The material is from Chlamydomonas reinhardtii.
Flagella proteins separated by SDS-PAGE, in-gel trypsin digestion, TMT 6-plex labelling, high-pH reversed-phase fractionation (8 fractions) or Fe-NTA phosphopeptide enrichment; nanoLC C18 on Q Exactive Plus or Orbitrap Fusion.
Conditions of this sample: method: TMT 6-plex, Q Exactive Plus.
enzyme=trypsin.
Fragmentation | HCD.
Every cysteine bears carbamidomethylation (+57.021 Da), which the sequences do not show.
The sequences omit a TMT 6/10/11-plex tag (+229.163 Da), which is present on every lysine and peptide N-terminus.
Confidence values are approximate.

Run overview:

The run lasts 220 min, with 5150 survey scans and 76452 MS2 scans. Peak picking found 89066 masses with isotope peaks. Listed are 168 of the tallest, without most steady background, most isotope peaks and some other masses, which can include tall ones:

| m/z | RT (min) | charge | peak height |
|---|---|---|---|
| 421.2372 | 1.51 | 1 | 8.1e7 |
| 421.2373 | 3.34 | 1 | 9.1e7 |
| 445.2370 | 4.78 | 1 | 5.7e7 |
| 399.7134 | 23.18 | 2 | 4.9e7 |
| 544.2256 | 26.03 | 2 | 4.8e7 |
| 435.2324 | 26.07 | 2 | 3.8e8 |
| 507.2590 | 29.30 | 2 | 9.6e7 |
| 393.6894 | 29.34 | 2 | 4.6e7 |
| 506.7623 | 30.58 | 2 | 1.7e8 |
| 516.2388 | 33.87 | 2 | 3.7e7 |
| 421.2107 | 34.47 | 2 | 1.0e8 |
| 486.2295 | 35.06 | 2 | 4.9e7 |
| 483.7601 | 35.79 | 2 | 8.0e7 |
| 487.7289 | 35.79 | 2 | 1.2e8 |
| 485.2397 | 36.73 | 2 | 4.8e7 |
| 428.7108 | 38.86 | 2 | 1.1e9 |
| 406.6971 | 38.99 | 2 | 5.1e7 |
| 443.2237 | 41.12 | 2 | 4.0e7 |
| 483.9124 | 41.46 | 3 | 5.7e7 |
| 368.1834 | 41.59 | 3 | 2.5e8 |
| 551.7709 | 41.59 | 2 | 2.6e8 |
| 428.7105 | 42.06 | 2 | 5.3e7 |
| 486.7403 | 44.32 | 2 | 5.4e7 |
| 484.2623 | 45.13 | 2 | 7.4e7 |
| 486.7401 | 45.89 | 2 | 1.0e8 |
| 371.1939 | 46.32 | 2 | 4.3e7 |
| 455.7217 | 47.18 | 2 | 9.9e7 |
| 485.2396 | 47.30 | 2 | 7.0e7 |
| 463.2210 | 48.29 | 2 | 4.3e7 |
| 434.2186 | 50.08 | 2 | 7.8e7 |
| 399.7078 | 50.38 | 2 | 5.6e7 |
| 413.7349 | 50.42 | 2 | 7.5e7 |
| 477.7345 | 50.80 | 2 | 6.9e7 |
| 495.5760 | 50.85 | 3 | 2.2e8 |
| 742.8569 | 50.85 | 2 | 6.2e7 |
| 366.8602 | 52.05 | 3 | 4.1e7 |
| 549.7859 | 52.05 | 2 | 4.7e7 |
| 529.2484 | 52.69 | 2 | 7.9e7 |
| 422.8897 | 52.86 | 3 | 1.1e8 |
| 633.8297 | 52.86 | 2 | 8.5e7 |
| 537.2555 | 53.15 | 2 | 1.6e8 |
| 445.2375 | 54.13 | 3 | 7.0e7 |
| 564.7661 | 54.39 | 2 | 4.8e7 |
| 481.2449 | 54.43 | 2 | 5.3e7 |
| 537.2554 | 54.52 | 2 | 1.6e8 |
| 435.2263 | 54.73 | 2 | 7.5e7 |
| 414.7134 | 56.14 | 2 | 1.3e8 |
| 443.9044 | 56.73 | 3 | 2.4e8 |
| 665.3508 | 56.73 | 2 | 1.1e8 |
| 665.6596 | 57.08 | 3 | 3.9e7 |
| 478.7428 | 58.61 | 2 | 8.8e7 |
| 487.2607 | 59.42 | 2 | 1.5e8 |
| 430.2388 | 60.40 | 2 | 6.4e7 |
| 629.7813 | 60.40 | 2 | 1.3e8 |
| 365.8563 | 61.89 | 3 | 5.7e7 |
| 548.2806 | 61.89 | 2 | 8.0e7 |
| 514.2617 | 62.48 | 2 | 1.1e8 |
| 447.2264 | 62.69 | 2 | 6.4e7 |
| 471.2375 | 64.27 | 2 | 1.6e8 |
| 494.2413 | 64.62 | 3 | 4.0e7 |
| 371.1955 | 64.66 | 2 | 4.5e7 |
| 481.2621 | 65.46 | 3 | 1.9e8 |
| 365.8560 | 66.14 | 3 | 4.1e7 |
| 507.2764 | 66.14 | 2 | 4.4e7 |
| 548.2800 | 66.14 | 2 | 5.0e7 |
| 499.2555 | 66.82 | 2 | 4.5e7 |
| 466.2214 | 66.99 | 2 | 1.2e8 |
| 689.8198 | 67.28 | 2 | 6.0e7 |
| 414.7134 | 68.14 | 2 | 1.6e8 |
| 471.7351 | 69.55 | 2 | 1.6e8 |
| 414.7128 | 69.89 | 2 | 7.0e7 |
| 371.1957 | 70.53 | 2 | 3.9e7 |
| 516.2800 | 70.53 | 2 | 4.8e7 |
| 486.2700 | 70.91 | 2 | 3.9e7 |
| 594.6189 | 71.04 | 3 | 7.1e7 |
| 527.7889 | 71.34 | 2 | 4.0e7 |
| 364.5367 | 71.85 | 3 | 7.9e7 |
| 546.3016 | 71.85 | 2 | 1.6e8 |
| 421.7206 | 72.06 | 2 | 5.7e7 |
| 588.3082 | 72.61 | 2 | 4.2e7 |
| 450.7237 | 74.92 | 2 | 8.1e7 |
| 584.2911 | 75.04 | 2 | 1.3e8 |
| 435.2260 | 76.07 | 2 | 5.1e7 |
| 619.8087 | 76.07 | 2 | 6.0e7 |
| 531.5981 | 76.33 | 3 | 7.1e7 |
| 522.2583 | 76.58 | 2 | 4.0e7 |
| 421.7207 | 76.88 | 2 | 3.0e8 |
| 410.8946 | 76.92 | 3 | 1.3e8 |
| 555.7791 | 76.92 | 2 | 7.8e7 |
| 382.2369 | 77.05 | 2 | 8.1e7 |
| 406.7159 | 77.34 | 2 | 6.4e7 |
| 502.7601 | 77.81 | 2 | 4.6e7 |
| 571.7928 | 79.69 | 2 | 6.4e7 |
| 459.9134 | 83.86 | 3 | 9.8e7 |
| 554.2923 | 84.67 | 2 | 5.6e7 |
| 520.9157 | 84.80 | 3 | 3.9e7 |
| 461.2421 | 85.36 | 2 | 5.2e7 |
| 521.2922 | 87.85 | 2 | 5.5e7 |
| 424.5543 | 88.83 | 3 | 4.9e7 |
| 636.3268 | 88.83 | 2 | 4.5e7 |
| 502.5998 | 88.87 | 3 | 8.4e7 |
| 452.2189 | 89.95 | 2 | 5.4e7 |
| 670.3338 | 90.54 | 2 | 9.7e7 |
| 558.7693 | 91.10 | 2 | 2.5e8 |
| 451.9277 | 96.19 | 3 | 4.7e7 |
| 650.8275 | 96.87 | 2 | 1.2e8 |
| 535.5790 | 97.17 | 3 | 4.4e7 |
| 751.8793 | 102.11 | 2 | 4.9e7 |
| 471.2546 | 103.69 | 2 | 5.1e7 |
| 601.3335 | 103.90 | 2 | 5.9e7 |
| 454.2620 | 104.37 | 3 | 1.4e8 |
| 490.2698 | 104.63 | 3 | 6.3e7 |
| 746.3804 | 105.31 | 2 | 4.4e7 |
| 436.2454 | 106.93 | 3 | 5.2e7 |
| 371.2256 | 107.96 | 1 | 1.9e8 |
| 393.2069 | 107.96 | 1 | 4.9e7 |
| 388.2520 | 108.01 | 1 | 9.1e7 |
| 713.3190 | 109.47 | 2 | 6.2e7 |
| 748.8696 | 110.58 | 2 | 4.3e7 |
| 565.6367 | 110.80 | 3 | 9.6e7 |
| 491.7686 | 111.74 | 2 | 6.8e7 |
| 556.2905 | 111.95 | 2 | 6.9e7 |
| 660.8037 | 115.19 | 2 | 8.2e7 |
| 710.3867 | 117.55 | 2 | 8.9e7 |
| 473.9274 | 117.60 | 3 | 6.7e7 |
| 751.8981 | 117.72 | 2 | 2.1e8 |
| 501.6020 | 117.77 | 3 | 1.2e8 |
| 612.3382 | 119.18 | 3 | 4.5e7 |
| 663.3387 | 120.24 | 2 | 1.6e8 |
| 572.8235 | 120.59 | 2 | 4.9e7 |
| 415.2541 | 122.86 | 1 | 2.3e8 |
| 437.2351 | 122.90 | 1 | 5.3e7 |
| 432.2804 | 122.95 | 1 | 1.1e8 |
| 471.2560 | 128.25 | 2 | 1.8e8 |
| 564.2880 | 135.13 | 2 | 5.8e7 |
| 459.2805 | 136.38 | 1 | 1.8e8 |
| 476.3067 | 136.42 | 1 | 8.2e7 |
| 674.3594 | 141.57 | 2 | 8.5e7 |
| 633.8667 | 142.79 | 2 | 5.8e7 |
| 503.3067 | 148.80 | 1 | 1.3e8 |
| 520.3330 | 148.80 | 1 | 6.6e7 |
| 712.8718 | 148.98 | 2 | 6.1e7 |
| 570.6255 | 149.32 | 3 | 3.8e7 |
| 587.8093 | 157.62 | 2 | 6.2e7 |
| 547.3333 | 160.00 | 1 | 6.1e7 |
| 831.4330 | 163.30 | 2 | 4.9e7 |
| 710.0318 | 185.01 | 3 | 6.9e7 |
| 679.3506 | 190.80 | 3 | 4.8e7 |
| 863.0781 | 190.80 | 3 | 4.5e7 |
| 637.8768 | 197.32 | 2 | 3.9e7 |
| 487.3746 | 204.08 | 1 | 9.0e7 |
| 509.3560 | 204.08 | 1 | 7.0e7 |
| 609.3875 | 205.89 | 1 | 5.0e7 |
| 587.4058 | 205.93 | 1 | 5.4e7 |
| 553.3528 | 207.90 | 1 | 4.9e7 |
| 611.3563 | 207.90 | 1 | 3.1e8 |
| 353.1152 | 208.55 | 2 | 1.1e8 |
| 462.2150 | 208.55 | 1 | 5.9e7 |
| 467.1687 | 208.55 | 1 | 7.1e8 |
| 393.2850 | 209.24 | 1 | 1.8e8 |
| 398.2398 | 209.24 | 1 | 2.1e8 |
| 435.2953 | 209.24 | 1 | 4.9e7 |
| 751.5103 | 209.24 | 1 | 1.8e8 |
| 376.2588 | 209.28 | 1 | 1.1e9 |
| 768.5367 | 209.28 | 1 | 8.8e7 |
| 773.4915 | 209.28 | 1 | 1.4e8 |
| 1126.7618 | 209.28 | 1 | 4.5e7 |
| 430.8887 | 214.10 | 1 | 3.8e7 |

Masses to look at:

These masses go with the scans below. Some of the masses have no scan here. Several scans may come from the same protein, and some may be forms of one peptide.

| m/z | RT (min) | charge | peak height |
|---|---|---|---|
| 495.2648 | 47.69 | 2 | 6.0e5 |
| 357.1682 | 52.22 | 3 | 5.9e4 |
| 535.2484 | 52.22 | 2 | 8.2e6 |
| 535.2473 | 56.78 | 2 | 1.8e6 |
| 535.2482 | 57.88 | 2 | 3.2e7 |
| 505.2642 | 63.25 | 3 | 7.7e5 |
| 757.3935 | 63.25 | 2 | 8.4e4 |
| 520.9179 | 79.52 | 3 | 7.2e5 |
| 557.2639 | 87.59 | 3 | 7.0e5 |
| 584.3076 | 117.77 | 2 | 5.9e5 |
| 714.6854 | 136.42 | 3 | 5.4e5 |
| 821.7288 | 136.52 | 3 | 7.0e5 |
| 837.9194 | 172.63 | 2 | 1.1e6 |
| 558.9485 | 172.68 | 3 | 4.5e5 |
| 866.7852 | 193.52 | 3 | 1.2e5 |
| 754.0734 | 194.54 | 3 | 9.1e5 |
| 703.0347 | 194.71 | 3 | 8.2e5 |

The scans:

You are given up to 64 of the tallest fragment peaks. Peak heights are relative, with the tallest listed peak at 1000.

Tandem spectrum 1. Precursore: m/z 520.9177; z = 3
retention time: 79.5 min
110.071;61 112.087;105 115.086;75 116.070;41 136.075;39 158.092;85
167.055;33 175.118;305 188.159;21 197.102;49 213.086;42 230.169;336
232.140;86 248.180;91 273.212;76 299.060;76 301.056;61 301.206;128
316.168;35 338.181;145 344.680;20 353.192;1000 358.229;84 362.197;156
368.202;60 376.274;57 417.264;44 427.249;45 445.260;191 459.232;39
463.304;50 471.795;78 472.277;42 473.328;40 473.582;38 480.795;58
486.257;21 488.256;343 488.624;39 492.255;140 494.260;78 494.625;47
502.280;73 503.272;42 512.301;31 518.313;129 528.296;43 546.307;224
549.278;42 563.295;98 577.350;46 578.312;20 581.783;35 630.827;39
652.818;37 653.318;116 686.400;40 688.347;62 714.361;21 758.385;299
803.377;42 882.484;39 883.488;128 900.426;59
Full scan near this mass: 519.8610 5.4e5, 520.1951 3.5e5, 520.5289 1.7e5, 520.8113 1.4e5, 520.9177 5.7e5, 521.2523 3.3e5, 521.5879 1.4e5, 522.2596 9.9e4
Candidate: AGSTPDGRAT(+79.97)YR (98%)
Protein: Uncharacterized protein (CHLRE_11g467582v5, A0A2K3D7C7)
Peak assignments:
ion	m/z
R-NH3 immonium	112.087
Y immonium	136.075
y1-NH3	158.092
y1	175.118
int(PD)	213.086
whole tag	230.169
a1	273.212
b1	301.206
y2	338.181
y6-H3PO4 2+	353.192
b2	358.229
a3	417.264
b3-H2O	427.249
b3	445.260
y8-H3PO4 2+	459.232
b8 2+	486.257
parent-H3PO4 3+	488.256
y4-H3PO4	492.255
a4	518.313
b4-H2O	528.296
b4	546.307
b10-H3PO4 2+	563.295
y11-H3PO4 2+	581.783
b6	758.385

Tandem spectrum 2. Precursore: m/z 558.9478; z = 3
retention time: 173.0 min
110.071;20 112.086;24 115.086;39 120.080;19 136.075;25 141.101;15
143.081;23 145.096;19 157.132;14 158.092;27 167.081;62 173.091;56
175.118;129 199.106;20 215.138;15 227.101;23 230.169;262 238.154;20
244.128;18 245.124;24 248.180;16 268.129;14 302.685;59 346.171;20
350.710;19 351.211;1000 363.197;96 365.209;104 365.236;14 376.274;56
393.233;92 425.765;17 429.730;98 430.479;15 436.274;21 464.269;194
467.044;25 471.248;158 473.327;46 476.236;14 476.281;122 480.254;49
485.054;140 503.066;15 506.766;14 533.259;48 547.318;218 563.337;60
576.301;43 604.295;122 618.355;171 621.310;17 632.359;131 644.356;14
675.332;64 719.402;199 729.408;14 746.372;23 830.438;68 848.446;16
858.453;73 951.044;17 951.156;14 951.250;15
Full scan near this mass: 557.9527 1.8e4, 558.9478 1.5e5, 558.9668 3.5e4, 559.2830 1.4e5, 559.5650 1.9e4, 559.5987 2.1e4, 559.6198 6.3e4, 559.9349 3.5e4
Candidate: YAVS(+79.97)PETAALTSR (99%)
Protein: Uncharacterized protein (CHLRE_11g467582v5, A0A2K3D7C7)
Peak assignments:
ion	m/z
R-NH3 immonium	112.086
Y immonium	136.075
y1-NH3	158.092
y1	175.118
whole tag	230.169
int(TAA)	244.128
y2-NH3	245.124
y3-NH3	346.171
y3	363.197
a1	365.236
b1	393.233
a2	436.274
b2	464.269
y4	476.281
y5	547.318
b3	563.337
y6	618.355
b4-H3PO4	632.359
y7	719.402
b5-H3PO4	729.408
y8-H2O	830.438
y8	848.446
b6-H3PO4	858.453

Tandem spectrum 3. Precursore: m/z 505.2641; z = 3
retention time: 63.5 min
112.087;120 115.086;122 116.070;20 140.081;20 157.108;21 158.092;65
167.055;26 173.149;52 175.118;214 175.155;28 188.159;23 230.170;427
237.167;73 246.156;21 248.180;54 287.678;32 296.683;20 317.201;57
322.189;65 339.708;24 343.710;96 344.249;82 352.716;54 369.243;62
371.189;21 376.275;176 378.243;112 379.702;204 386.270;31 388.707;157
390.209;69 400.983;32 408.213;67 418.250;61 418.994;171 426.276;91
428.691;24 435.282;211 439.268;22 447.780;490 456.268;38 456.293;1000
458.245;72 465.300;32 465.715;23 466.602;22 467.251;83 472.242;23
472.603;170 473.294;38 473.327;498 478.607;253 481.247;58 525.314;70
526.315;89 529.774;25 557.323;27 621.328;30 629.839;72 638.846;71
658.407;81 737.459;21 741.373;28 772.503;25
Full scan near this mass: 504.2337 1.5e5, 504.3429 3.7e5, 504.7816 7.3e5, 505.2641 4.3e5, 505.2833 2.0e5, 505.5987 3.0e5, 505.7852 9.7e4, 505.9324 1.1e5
Candidate: STRS(+79.97)DGQPK (99%)
Protein: Uncharacterized protein (CHLRE_11g467582v5, A0A2K3D7C7)
Peak assignments:
ion	m/z
R-NH3 immonium	112.087
whole tag	230.170
y2 2+	237.167
b3 2+	287.678
b1	317.201
b4-H3PO4 2+	322.189
y1	376.275
b5-H3PO4 2+	379.702
b6-H3PO4 2+	408.213
b2	418.250
b5 2+	428.691
b7-H3PO4 2+	472.242
parent-H3PO4 3+	472.603
y2	473.327
b3-NH3	557.323
y4	658.407

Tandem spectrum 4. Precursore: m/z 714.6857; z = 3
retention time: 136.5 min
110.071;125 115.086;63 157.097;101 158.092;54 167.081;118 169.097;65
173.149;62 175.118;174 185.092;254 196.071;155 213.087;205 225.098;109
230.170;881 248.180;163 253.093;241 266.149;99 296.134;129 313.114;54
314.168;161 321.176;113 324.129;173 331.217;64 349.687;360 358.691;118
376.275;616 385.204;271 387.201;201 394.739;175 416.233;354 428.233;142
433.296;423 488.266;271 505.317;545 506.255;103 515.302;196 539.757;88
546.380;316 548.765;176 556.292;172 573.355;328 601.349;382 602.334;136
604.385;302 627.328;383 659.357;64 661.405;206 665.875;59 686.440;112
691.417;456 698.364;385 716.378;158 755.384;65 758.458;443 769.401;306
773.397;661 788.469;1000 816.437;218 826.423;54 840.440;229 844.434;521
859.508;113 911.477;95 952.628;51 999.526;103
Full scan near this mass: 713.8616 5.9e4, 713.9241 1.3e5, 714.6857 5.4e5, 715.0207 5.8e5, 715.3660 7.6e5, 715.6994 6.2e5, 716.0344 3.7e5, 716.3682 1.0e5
Candidate: ADVSGGGASS(+79.97)GGAAPSVEK (65%); ADVSGGGAS(+79.97)SGGAAPSVEK (35%)
Protein: Rab-GAP TBC domain-containing protein (CHLRE_17g737050v5, A0A2K3CRG0)
Peak assignments, assuming the first:
ion	m/z
whole tag	230.170
y1	376.275
y5 2+	394.739
b2	416.233
y2	505.317
b3	515.302
b4	602.334
y3	604.385
b5	659.357
y4	691.417
b6-H2O	698.364
b6	716.378
b7-H2O	755.384
b7	773.397
y5	788.469
a8	816.437
b8-H2O	826.423
b8	844.434
y6	859.508

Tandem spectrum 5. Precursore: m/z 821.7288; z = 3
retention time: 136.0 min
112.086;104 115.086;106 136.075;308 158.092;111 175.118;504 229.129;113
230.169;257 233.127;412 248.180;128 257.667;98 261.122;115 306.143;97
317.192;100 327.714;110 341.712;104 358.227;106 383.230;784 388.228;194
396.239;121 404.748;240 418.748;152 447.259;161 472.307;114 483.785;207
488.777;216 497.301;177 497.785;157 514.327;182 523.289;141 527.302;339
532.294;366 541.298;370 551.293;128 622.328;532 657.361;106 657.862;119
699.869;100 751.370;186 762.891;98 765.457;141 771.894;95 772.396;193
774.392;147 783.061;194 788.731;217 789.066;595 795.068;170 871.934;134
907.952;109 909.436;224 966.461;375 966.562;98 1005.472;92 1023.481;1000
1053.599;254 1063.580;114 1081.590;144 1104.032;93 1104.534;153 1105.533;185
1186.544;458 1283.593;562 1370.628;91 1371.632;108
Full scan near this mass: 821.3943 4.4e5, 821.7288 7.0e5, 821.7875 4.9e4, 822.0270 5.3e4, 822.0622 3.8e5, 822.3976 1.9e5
Candidate: QRPAT(+79.97)AGTSPYGGSAEAYAAAR via the M+1 peak (90%)
Protein: Uncharacterized protein (CHLRE_08g375050v5, A8IZF3)
Peak assignments:
ion	m/z
R-NH3 immonium	112.086
Y immonium	136.075
y1-NH3	158.092
y1	175.118
y2-NH3	229.129
whole tag	230.169
int(PY-CO)	233.127
b2 2+	257.667
int(PY)	261.122
int(AYA)	306.143
y3	317.192
b4 2+	341.712
b1	358.227
b5-H3PO4 2+	383.230
y4	388.228
b6-H3PO4 2+	418.748
b7-H3PO4 2+	447.259
b2-NH3	497.301
b8-H3PO4 2+	497.785
b2	514.327
b9-H3PO4 2+	541.298
y5	551.293
y6	622.328
b12-H3PO4 2+	699.869
y7	751.370
b5-H3PO4	765.457
b14-H3PO4 2+	771.894
b14-H3PO4 2+ 13C	772.396
parent-H3PO4 3+	788.731
parent-H3PO4 3+ 13C	789.066
b16-H3PO4 2+	871.934
y9	909.436
y10	966.461
y11-H2O	1005.472
y11	1023.481
b9-H3PO4	1081.590
y12	1186.544
y13	1283.593
y14	1370.628
y14 13C	1371.632

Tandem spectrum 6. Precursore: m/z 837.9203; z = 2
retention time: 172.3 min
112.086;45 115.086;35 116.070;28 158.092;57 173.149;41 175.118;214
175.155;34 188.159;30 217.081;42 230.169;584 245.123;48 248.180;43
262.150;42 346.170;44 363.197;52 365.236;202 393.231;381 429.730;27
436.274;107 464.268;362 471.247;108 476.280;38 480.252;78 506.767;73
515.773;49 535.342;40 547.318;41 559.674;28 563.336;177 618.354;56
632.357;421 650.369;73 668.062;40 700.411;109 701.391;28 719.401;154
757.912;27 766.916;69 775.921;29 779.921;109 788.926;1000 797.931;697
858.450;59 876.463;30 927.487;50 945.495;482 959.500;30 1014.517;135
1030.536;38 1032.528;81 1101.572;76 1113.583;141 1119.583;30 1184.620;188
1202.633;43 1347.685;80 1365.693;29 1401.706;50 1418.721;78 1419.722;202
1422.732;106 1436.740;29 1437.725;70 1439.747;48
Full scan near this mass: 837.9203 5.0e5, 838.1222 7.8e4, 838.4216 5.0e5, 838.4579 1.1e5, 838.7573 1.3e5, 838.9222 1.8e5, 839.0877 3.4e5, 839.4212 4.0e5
The same neutral mass as scan 2, at another charge. Shared peaks include scan 2's b2, b3, y1, y3, y4, y5, y6 and y7.
Candidate: YAVS(+79.97)PETAALTSR (99%)
Protein: Uncharacterized protein (CHLRE_11g467582v5, A0A2K3D7C7)
Peak assignments:
ion	m/z
R-NH3 immonium	112.086
y1-NH3	158.092
y1	175.118
whole tag	230.169
y2-NH3	245.123
y2	262.150
y3-NH3	346.170
y3	363.197
a1	365.236
b1	393.231
a2	436.274
b2	464.268
y4	476.280
a3	535.342
y5	547.318
b3	563.336
y6	618.354
b4-H3PO4	632.357
y7-H2O	701.391
y7	719.401
parent-H3PO4 2+	788.926
b6-H3PO4	858.450
y9-H2O	927.487
y9	945.495
b7-H3PO4	959.500
y10-H3PO4	1014.517
b8-H3PO4	1030.536
b9-H3PO4	1101.572
y11-H3PO4	1113.583
y12-H3PO4	1184.620

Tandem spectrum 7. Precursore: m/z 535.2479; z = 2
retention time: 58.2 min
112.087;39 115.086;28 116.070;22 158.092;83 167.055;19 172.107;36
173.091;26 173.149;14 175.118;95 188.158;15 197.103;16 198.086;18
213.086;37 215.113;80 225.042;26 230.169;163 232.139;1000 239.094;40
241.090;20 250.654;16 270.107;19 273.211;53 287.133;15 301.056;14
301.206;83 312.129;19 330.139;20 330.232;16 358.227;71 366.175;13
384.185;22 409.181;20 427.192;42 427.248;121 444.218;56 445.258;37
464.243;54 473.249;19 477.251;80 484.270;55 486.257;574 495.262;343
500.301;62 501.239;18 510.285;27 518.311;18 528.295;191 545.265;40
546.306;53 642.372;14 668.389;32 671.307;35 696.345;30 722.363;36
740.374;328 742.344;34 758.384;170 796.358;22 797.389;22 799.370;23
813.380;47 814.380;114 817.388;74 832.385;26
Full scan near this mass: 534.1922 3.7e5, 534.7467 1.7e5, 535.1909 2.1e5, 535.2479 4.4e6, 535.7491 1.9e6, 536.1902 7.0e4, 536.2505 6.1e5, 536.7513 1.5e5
Against scan 1, this peptide measures about 491.25 Da lighter. Recurring here: scan 1's b1, b2 and y1.
Candidate: AGS(+79.97)TPDGR (90%); AGST(+79.97)PDGR (5%)
Protein: Uncharacterized protein (CHLRE_11g467582v5, A0A2K3D7C7)
Peak assignments, assuming the first:
ion	m/z
R-NH3 immonium	112.087
y1-NH3	158.092
y1	175.118
int(PD)	213.086
y2-NH3	215.113
whole tag	230.169
y2	232.139
int(PDG)	270.107
a1	273.211
b1	301.206
y3-NH3	330.139
a2	330.232
b2	358.227
y4-NH3	427.192
b3-H3PO4	427.248
y4	444.218
parent-H3PO4 2+	486.257
b4-H3PO4	528.295
y5	545.265
y7-H3PO4	671.307
b6-H3PO4	740.374
b7-H3PO4	797.389

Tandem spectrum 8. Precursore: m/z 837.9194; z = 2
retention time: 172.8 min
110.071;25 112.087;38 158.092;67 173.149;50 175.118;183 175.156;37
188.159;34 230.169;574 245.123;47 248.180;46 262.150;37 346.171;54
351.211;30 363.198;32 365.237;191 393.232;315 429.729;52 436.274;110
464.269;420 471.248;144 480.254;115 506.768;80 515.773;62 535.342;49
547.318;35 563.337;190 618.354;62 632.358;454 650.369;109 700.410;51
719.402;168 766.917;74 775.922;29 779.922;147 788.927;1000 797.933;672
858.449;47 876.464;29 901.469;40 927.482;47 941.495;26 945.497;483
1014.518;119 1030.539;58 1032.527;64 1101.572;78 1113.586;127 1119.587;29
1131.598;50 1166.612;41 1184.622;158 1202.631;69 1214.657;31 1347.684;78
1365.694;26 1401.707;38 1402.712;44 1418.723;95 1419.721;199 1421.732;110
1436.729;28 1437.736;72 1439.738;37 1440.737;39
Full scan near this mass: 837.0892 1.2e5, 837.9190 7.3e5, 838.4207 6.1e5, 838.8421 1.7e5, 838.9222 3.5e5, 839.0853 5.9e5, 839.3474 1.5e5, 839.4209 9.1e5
Same precursor as scan 6. Recurring here: that scan's b3, y1, y2, y3, y5, y6, y7 and y9.
Candidate: YAVS(+79.97)PETAALTSR (99%)
Protein: Uncharacterized protein (CHLRE_11g467582v5, A0A2K3D7C7)
Peak assignments:
ion	m/z
R-NH3 immonium	112.087
y1-NH3	158.092
y1	175.118
whole tag	230.169
y2-NH3	245.123
y2	262.150
y3-NH3	346.171
y3	363.198
a1	365.237
b1	393.232
a2	436.274
b2	464.269
a3	535.342
y5	547.318
b3	563.337
y6	618.354
b4-H3PO4	632.358
y7	719.402
parent-H3PO4 2+	788.927
b6-H3PO4	858.449
y9-H2O	927.482
y9	945.497
y10-H3PO4	1014.518
b8-H3PO4	1030.539
b9-H3PO4	1101.572
y11-H3PO4	1113.586
y12-H3PO4	1184.622
b10-H3PO4	1214.657

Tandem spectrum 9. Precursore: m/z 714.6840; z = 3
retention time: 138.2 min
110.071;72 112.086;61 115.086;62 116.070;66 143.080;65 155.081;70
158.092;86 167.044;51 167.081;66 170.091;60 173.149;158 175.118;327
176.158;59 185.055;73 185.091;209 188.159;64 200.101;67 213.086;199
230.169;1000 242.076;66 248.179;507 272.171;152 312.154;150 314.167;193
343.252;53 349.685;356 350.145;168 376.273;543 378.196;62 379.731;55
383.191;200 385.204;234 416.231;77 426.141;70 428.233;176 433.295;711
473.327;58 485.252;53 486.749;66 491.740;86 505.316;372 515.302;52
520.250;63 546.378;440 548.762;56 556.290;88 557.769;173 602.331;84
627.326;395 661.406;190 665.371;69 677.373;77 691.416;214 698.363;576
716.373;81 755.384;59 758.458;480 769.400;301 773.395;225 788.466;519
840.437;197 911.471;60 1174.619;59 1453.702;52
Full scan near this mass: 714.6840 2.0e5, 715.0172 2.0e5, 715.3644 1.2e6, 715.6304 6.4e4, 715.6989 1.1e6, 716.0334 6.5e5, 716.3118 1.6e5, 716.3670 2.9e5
Candidate: ADVSGGGAS(+79.97)SGGAAPSVEK (55%); ADVSGGGASS(+79.97)GGAAPSVEK (20%); ADVS(+79.97)GGGASSGGAAPSVEK (10%)
Protein: Rab-GAP TBC domain-containing protein (CHLRE_17g737050v5, A0A2K3CRG0)
Peak assignments, assuming the first:
ion	m/z
int(GAA)	200.101
whole tag	230.169
y1	376.273
b2	416.231
y2	505.316
b3	515.302
b4	602.331
y4	691.416
b6-H2O	698.363
b6	716.373
b7-H2O	755.384
b7	773.395
y5	788.466

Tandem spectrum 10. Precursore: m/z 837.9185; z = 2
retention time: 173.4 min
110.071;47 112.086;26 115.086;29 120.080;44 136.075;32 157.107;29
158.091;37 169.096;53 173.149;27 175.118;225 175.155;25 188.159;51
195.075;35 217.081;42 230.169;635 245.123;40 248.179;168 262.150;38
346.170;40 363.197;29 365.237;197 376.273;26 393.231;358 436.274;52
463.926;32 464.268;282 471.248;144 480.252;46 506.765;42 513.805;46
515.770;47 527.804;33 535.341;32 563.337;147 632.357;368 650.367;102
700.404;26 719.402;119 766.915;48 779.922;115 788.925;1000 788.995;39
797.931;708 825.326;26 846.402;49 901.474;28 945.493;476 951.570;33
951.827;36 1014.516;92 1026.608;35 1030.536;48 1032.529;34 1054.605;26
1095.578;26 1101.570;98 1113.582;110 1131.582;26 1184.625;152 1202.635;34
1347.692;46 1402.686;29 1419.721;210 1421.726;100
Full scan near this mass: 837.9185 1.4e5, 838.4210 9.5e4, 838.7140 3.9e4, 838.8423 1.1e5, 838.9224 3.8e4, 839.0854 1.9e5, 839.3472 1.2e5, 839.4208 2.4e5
The same neutral mass as scan 2, in a different charge state and at about the same time. The peaks in common include scan 2's b1, b2, b3, y1, y3 and y7.
Candidate: YAVS(+79.97)PETAALTSR (99%)
Protein: Uncharacterized protein (CHLRE_11g467582v5, A0A2K3D7C7)
Peak assignments:
ion	m/z
R-NH3 immonium	112.086
Y immonium	136.075
y1-H2O	157.107
y1-NH3	158.091
y1	175.118
whole tag	230.169
y2-NH3	245.123
y2	262.150
y3-NH3	346.170
y3	363.197
a1	365.237
b1	393.231
a2	436.274
b2	464.268
a3	535.341
b3	563.337
b4-H3PO4	632.357
y7	719.402
parent-H3PO4 2+	788.925
y9	945.493
y10-H3PO4	1014.516
b8-H3PO4	1030.536
b9-H3PO4	1101.570
y11-H3PO4	1113.582
y12-H3PO4	1184.625

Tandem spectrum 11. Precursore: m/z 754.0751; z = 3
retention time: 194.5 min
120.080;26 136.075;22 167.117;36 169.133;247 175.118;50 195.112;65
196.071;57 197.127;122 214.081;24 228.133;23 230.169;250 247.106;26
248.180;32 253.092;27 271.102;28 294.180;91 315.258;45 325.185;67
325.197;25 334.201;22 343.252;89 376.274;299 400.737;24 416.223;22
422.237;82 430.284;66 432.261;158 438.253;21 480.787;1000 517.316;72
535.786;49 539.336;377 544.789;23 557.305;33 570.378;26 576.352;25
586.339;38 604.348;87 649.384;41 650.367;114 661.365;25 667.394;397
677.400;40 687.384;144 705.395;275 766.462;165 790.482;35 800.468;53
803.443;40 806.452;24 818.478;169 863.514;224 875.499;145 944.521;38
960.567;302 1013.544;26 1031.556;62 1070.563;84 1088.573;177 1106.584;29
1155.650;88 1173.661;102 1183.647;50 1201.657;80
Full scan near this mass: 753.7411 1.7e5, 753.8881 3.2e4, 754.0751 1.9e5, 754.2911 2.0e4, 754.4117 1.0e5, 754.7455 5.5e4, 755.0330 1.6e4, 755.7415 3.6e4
Candidate: LSSSTLGSS(+79.97)GLPPVQYK via the M+1 peak (60%); LSSSTLGS(+79.97)SGLPPVQYK via the M+1 peak (40%)
Protein: Uncharacterized protein (CHLRE_11g467582v5, A0A2K3D7C7)
Peak assignments, assuming the first:
ion	m/z
Y immonium	136.075
int(PP-CO)	167.117
int(PV-CO)	169.133
int(PP)	195.112
int(PV)	197.127
int(VQ)	228.133
whole tag	230.169
int(PPV)	294.180
a1	315.258
int(PVQ)	325.185
y3 2+	334.201
b1	343.252
y1	376.274
int(PPVQ)	422.237
b2	430.284
y5 2+	432.261
y6 2+	480.787
b3	517.316
y2	539.336
a4	576.352
b4-H2O	586.339
b4	604.348
y3-H2O	649.384
y3-NH3	650.367
y3	667.394
a5	677.400
b5-H2O	687.384
b5	705.395
y4	766.462
a6	790.482
b6-H2O	800.468
b6	818.478
y5	863.514
b7	875.499
b8-H2O	944.521
y6	960.567
b9-H3PO4	1031.556
b10-H3PO4	1088.573
b11-H3PO4	1201.657

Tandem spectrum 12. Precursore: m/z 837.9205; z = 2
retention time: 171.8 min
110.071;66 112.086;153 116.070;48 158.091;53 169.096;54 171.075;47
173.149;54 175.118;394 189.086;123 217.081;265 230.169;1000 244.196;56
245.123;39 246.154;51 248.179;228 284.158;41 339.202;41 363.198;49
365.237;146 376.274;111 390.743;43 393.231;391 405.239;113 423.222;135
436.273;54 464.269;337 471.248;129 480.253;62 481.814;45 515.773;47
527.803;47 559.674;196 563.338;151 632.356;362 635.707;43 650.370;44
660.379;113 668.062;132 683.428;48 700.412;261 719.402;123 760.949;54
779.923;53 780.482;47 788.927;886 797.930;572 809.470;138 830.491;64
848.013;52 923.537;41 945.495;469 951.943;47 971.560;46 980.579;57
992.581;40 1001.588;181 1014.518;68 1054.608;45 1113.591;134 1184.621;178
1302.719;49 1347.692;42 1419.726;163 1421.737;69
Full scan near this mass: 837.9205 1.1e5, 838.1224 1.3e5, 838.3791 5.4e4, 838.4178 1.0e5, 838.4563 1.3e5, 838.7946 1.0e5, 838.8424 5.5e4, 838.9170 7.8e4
Same precursor as scan 6. The peaks in common include that scan's b1, b2, b3, y1, y3, y7 and y9.
Candidate: YAVS(+79.97)PETAALTSR (99%)
Protein: Uncharacterized protein (CHLRE_11g467582v5, A0A2K3D7C7)
Peak assignments:
ion	m/z
R-NH3 immonium	112.086
y1-NH3	158.091
int(TS-H2O)	171.075
y1	175.118
int(TS)	189.086
whole tag	230.169
y2-NH3	245.123
y3	363.198
a1	365.237
b1	393.231
a2	436.273
b2	464.269
b3	563.338
b4-H3PO4	632.356
y7	719.402
parent-H3PO4 2+	788.927
y9	945.495
y10-H3PO4	1014.518
y11-H3PO4	1113.591
y12-H3PO4	1184.621

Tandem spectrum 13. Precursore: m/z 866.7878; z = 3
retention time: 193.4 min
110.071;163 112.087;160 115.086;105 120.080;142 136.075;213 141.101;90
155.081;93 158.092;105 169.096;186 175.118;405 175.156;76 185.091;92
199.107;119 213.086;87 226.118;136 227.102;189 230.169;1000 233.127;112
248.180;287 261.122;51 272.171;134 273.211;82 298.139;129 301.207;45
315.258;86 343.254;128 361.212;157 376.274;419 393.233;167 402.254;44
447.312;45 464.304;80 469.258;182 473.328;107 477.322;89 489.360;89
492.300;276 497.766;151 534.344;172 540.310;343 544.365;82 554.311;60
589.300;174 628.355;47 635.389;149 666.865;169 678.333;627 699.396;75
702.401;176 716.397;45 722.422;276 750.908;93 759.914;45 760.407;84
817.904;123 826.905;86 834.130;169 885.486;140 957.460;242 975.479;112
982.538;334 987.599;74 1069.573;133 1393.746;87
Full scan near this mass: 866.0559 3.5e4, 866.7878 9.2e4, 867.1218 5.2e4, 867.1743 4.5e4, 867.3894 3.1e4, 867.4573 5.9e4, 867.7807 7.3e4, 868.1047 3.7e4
Candidate: ATYRFS(+79.97)GLPAGVSPYSTGTK (99%)
Protein: Uncharacterized protein (CHLRE_11g467582v5, A0A2K3D7C7)
Peak assignments:
ion	m/z
R-NH3 immonium	112.087
F immonium	120.080
Y immonium	136.075
int(PAG)	226.118
whole tag	230.169
a1	273.211
b1	301.207
b4 2+	361.212
y1	376.274
b2	402.254
b6-H3PO4 2+	469.258
y2	477.322
b7-H3PO4 2+	497.766
y3	534.344
b8-H3PO4 2+	554.311
y4	635.389
b11-H3PO4 2+	666.865
b10-H2O 2+	678.333
b12-H3PO4 2+	716.397
y5	722.422
b13-H3PO4 2+	759.914
parent-H3PO4 3+	834.130
y6	885.486
y7	982.538
y8	1069.573
y12	1393.746

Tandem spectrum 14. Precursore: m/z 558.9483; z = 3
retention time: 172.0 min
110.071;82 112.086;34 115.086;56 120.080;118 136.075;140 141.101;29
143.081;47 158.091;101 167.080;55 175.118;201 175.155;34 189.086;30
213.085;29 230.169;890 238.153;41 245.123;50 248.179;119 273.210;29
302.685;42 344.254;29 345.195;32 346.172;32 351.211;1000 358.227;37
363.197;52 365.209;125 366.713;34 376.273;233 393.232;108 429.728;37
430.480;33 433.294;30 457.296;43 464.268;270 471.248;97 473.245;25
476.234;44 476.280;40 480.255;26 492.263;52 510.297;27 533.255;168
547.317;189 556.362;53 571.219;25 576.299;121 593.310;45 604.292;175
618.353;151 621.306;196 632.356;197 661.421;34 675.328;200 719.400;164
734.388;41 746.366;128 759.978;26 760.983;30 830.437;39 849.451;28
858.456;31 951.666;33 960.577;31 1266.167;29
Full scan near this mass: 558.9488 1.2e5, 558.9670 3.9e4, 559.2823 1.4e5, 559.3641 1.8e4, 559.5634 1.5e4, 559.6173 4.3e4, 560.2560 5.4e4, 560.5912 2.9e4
The same neutral mass as scan 10, at another charge. Recurring here: scan 10's b1, b2, y1, y3 and y7.
Candidate: YAVS(+79.97)PETAALTSR (99%)
Protein: Uncharacterized protein (CHLRE_11g467582v5, A0A2K3D7C7)
Peak assignments:
ion	m/z
R-NH3 immonium	112.086
Y immonium	136.075
y1-NH3	158.091
y1	175.118
whole tag	230.169
y2-NH3	245.123
y3-NH3	346.172
y3	363.197
b1	393.232
b2	464.268
y4	476.280
y5	547.317
y6	618.353
b4-H3PO4	632.356
y7	719.400
y8-H2O	830.437
b6-H3PO4	858.456

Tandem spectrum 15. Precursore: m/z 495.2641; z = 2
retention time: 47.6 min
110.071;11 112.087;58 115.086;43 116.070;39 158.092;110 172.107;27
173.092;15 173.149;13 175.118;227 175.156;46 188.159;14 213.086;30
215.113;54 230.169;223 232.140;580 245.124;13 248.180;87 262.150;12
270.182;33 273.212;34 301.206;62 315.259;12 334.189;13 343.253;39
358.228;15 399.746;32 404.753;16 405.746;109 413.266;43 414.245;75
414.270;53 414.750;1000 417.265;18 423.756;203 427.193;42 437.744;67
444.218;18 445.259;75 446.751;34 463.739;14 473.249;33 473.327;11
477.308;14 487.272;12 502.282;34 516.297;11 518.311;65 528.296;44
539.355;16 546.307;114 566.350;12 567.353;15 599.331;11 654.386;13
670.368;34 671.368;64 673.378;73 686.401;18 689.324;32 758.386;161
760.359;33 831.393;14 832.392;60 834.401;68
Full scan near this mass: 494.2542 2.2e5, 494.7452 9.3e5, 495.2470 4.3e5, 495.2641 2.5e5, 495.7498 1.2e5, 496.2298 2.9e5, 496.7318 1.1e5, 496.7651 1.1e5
Relative to scan 7, this peptide measures about 79.97 Da lighter. Recurring here: that scan's b1, b2, y1, y2 and y4.
Candidate: AGSTPDGR (98%)
Protein: Uncharacterized protein (CHLRE_11g467582v5, A0A2K3D7C7)
Peak assignments:
ion	m/z
R-NH3 immonium	112.087
y1-NH3	158.092
y1	175.118
y2-NH3	215.113
whole tag	230.169
y2	232.140
a1	273.212
b1	301.206
b2	358.228
a3	417.265
y4-NH3	427.193
y4	444.218
b3	445.259
a4	518.311
b4-H2O	528.296
b4	546.307
y7	689.324
b6	758.386

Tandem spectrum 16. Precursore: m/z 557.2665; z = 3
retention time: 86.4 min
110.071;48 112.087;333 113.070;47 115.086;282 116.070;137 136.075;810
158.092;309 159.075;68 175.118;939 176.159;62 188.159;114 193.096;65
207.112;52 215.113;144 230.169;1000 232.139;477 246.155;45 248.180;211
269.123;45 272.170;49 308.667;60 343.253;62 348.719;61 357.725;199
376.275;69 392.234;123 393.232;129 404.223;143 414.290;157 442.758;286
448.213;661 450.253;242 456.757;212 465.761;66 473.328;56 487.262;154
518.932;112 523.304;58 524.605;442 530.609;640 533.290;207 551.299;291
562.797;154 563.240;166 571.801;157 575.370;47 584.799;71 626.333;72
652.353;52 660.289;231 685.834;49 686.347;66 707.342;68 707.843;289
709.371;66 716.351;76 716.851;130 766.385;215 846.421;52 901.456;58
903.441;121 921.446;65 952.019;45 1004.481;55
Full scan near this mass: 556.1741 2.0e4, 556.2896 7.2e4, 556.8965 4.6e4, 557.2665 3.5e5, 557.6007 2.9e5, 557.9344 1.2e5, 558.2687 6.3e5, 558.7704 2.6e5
Candidate: YGTTGGYRT(+79.97)TQR (85%); something unlisted (15%)
Protein: Uncharacterized protein (CHLRE_11g467582v5, A0A2K3D7C7)
Peak assignments:
ion	m/z
R-NH3 immonium	112.087
Y immonium	136.075
y1-NH3	158.092
y1	175.118
whole tag	230.169
b1	393.232
y3	404.223
b2	450.253
y4-H3PO4	487.262
a3	523.304
parent-H3PO4 3+	524.605
b3-H2O	533.290
b3	551.299
b9-H3PO4 2+	584.799
b4	652.353
b5	709.371
b6	766.385

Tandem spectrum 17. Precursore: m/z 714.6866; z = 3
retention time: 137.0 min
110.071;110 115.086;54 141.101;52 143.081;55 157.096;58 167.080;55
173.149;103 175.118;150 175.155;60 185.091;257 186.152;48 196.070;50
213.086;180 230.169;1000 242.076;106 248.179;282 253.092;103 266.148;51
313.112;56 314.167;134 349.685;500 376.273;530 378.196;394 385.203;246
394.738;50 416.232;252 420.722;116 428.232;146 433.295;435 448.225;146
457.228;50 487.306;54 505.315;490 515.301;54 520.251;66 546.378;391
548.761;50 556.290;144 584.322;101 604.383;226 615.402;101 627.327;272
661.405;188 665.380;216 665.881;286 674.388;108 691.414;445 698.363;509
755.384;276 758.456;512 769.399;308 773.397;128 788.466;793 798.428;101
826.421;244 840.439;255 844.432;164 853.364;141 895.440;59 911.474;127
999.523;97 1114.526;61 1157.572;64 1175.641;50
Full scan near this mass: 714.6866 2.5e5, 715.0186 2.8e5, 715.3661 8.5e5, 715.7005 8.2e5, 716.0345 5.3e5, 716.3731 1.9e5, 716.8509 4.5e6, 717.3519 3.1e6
Candidate: ADVS(+79.97)GGGASSGGAAPSVEK (99%)
Protein: Rab-GAP TBC domain-containing protein (CHLRE_17g737050v5, A0A2K3CRG0)
Peak assignments:
ion	m/z
whole tag	230.169
y1	376.273
y5 2+	394.738
b2	416.232
a3	487.306
y2	505.315
b3	515.301
b4-H3PO4	584.322
y3	604.383
y4-NH3	674.388
y4	691.414
b6-H3PO4	698.363
b7-H3PO4	755.384
y5	788.466
b8-H3PO4	826.421
b7	853.364
b12-H3PO4	1114.526

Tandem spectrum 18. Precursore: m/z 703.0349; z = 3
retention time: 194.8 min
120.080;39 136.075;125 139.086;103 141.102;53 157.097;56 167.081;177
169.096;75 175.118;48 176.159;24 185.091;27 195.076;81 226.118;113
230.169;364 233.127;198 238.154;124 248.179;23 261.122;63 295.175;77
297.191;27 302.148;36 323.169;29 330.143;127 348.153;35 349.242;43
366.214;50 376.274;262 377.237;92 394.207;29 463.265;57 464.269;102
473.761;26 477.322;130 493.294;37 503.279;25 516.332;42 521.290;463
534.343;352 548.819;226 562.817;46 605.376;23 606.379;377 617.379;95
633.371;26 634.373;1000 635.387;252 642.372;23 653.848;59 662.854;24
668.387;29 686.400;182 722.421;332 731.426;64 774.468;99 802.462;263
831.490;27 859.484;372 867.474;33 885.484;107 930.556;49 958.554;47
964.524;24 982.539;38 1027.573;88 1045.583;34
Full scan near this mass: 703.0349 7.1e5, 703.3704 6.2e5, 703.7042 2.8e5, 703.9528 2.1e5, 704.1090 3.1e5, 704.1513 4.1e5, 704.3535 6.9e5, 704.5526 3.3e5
Against scan 13, this peptide measures about 491.26 Da lighter. The peaks in common include that scan's y1, y2, y3, y4, y5, y6 and y7.
Candidate: FSGLPAGVS(+79.97)PYSTGTK (99%)
Protein: Uncharacterized protein (CHLRE_11g467582v5, A0A2K3D7C7)
Peak assignments:
ion	m/z
F immonium	120.080
Y immonium	136.075
int(PA-CO)	141.102
int(GV)	157.097
int(PA)	169.096
int(PAG)	226.118
whole tag	230.169
int(PY-CO)	233.127
int(PY)	261.122
int(PYS-H2O)	330.143
int(PYS)	348.153
a1	349.242
y1	376.274
b1	377.237
b2	464.269
y2	477.322
a3	493.294
b3-H2O	503.279
y3-H2O	516.332
b3	521.290
y3	534.343
a4	606.379
y4-H2O	617.379
b4	634.373
y4	635.387
y5	722.421
b5	731.426
a6	774.468
b6	802.462
a7	831.490
b7	859.484
y6-H2O	867.474
y6	885.484
a8	930.556
b8	958.554
y7-H2O	964.524
y7	982.539
b9-H3PO4	1027.573

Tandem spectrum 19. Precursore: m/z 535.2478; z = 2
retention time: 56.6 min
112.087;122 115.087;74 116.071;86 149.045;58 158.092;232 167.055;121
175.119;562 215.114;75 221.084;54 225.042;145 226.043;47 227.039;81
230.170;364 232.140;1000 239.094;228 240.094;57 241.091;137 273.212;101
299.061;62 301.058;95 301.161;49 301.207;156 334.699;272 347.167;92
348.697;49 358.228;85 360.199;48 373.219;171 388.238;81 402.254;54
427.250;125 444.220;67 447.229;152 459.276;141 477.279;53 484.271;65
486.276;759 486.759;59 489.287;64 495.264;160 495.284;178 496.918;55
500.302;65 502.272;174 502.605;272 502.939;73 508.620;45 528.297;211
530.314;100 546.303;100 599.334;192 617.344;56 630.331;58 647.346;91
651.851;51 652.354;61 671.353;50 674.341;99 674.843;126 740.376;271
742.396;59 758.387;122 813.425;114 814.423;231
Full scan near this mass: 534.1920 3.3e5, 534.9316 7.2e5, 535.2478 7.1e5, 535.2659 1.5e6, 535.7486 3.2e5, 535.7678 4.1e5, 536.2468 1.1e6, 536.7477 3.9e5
Same precursor as scan 7, but 2 min earlier. Recurring here: scan 7's b1, b2, y1, y2 and y4.
Candidate: AGS(+79.97)TPDGR (85%); AGST(+79.97)PDGR (10%)
Protein: Uncharacterized protein (CHLRE_11g467582v5, A0A2K3D7C7)
Peak assignments, assuming the first:
ion	m/z
R-NH3 immonium	112.087
y1-NH3	158.092
y1	175.119
y2-NH3	215.114
whole tag	230.170
y2	232.140
a1	273.212
b1	301.207
y3	347.167
b2	358.228
b3-H3PO4	427.250
y4	444.220
b4-H3PO4	528.297
b6-H3PO4	740.376

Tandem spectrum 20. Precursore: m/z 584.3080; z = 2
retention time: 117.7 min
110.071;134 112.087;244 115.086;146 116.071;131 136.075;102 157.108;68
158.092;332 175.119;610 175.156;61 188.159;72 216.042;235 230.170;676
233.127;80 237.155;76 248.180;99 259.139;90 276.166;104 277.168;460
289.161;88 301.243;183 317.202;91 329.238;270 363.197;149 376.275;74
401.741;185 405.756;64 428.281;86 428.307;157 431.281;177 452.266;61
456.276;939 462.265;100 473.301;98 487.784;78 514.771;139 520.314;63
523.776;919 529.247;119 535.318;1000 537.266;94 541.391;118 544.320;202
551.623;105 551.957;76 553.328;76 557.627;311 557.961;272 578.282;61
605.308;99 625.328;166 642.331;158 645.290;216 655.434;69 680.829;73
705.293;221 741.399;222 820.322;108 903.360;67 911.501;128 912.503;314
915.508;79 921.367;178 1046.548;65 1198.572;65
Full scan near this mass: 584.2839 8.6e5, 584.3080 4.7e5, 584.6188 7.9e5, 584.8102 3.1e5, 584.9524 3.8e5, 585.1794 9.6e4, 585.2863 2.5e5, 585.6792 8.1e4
Candidate: VVIGGGS(+79.97)GGR (99%)
Protein: CBS domain-containing protein (CHLRE_11g467541v5, A0A2K3D779)
Peak assignments:
ion	m/z
R-NH3 immonium	112.087
y1-H2O	157.108
y1-NH3	158.092
y1	175.119
whole tag	230.170
y3	289.161
a1	301.243
b1	329.238
b2	428.307
y7-H3PO4	529.247
parent-H3PO4 2+	535.318
b3	541.391
y8-H3PO4	642.331
b5	655.434
y9-H3PO4	741.399

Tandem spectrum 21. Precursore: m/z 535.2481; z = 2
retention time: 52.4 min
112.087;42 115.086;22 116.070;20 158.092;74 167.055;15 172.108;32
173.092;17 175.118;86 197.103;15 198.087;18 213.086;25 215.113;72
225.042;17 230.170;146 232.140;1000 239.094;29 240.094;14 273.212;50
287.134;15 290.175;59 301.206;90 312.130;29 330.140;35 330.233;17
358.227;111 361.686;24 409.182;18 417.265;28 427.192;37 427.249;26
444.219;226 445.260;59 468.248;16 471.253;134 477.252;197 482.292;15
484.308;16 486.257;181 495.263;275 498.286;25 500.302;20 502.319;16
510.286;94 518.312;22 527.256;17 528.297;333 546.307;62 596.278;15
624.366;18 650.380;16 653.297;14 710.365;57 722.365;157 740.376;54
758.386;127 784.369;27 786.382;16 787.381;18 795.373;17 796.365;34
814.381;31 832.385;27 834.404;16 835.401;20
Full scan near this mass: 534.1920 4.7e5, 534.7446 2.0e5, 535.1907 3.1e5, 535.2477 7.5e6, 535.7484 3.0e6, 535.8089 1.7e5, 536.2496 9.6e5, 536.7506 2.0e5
The same precursor as scan 7, but 6 min earlier. A modification may sit on another residue here, which would move the fragments between the two sites. Recurring here: scan 7's b1, b2, y1, y2 and y4.
Candidate: AGST(+79.97)PDGR (98%)
Protein: Uncharacterized protein (CHLRE_11g467582v5, A0A2K3D7C7)
Peak assignments:
ion	m/z
R-NH3 immonium	112.087
y1-NH3	158.092
y1	175.118
int(PD)	213.086
y2-NH3	215.113
whole tag	230.170
y2	232.140
a1	273.212
b1	301.206
y3-NH3	330.140
a2	330.233
b2	358.227
a3	417.265
y4-NH3	427.192
b3-H2O	427.249
y4	444.219
b3	445.260
parent-H3PO4 2+	486.257
y5-H3PO4	527.256
b4-H3PO4	528.297
b6-H3PO4	740.376

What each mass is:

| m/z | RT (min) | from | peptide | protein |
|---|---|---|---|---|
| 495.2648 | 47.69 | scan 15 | AGSTPDGR | Uncharacterized protein (A0A2K3D7C7) |
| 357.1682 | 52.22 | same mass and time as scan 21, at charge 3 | AGST(+79.97)PDGR | Uncharacterized protein (A0A2K3D7C7) |
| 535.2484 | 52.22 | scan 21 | AGST(+79.97)PDGR | Uncharacterized protein (A0A2K3D7C7) |
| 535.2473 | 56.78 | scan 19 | AGS(+79.97)TPDGR (site uncertain) | Uncharacterized protein (A0A2K3D7C7) |
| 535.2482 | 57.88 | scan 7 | AGS(+79.97)TPDGR (site uncertain) | Uncharacterized protein (A0A2K3D7C7) |
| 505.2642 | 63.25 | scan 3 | STRS(+79.97)DGQPK | Uncharacterized protein (A0A2K3D7C7) |
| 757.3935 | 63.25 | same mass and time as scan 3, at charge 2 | STRS(+79.97)DGQPK | Uncharacterized protein (A0A2K3D7C7) |
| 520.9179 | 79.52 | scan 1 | AGSTPDGRAT(+79.97)YR | Uncharacterized protein (A0A2K3D7C7) |
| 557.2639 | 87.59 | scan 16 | YGTTGGYRT(+79.97)TQR | Uncharacterized protein (A0A2K3D7C7) |
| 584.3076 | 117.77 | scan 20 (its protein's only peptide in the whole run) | VVIGGGS(+79.97)GGR | CBS domain-containing protein (A0A2K3D779) (rests on one peptide) |
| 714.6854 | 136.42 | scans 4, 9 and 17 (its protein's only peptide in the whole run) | ADVS(+79.97)GGGASSGGAAPSVEK | Rab-GAP TBC domain-containing protein (A0A2K3CRG0) (rests on one peptide) |
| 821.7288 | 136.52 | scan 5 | QRPAT(+79.97)AGTSPYGGSAEAYAAAR via the M+1 peak | Uncharacterized protein (A8IZF3) |
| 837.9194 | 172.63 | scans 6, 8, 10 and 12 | YAVS(+79.97)PETAALTSR | Uncharacterized protein (A0A2K3D7C7) |
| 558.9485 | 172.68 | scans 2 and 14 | YAVS(+79.97)PETAALTSR | Uncharacterized protein (A0A2K3D7C7) |
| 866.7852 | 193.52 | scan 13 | ATYRFS(+79.97)GLPAGVSPYSTGTK | Uncharacterized protein (A0A2K3D7C7) |
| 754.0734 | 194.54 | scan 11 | LSSSTLGSS(+79.97)GLPPVQYK via the M+1 peak (site uncertain) | Uncharacterized protein (A0A2K3D7C7) |
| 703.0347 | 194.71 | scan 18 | FSGLPAGVS(+79.97)PYSTGTK | Uncharacterized protein (A0A2K3D7C7) |

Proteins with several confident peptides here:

- Scans 1, 2, 3, 6, 7, 8, 10, 11, 12, 13, 14, 15, 16, 18, 19 and 21: 8 peptides of Uncharacterized protein (CHLRE_11g467582v5, A0A2K3D7C7). These scans cover residues 63-75, 90-134 and 161-181 of its 189 residues.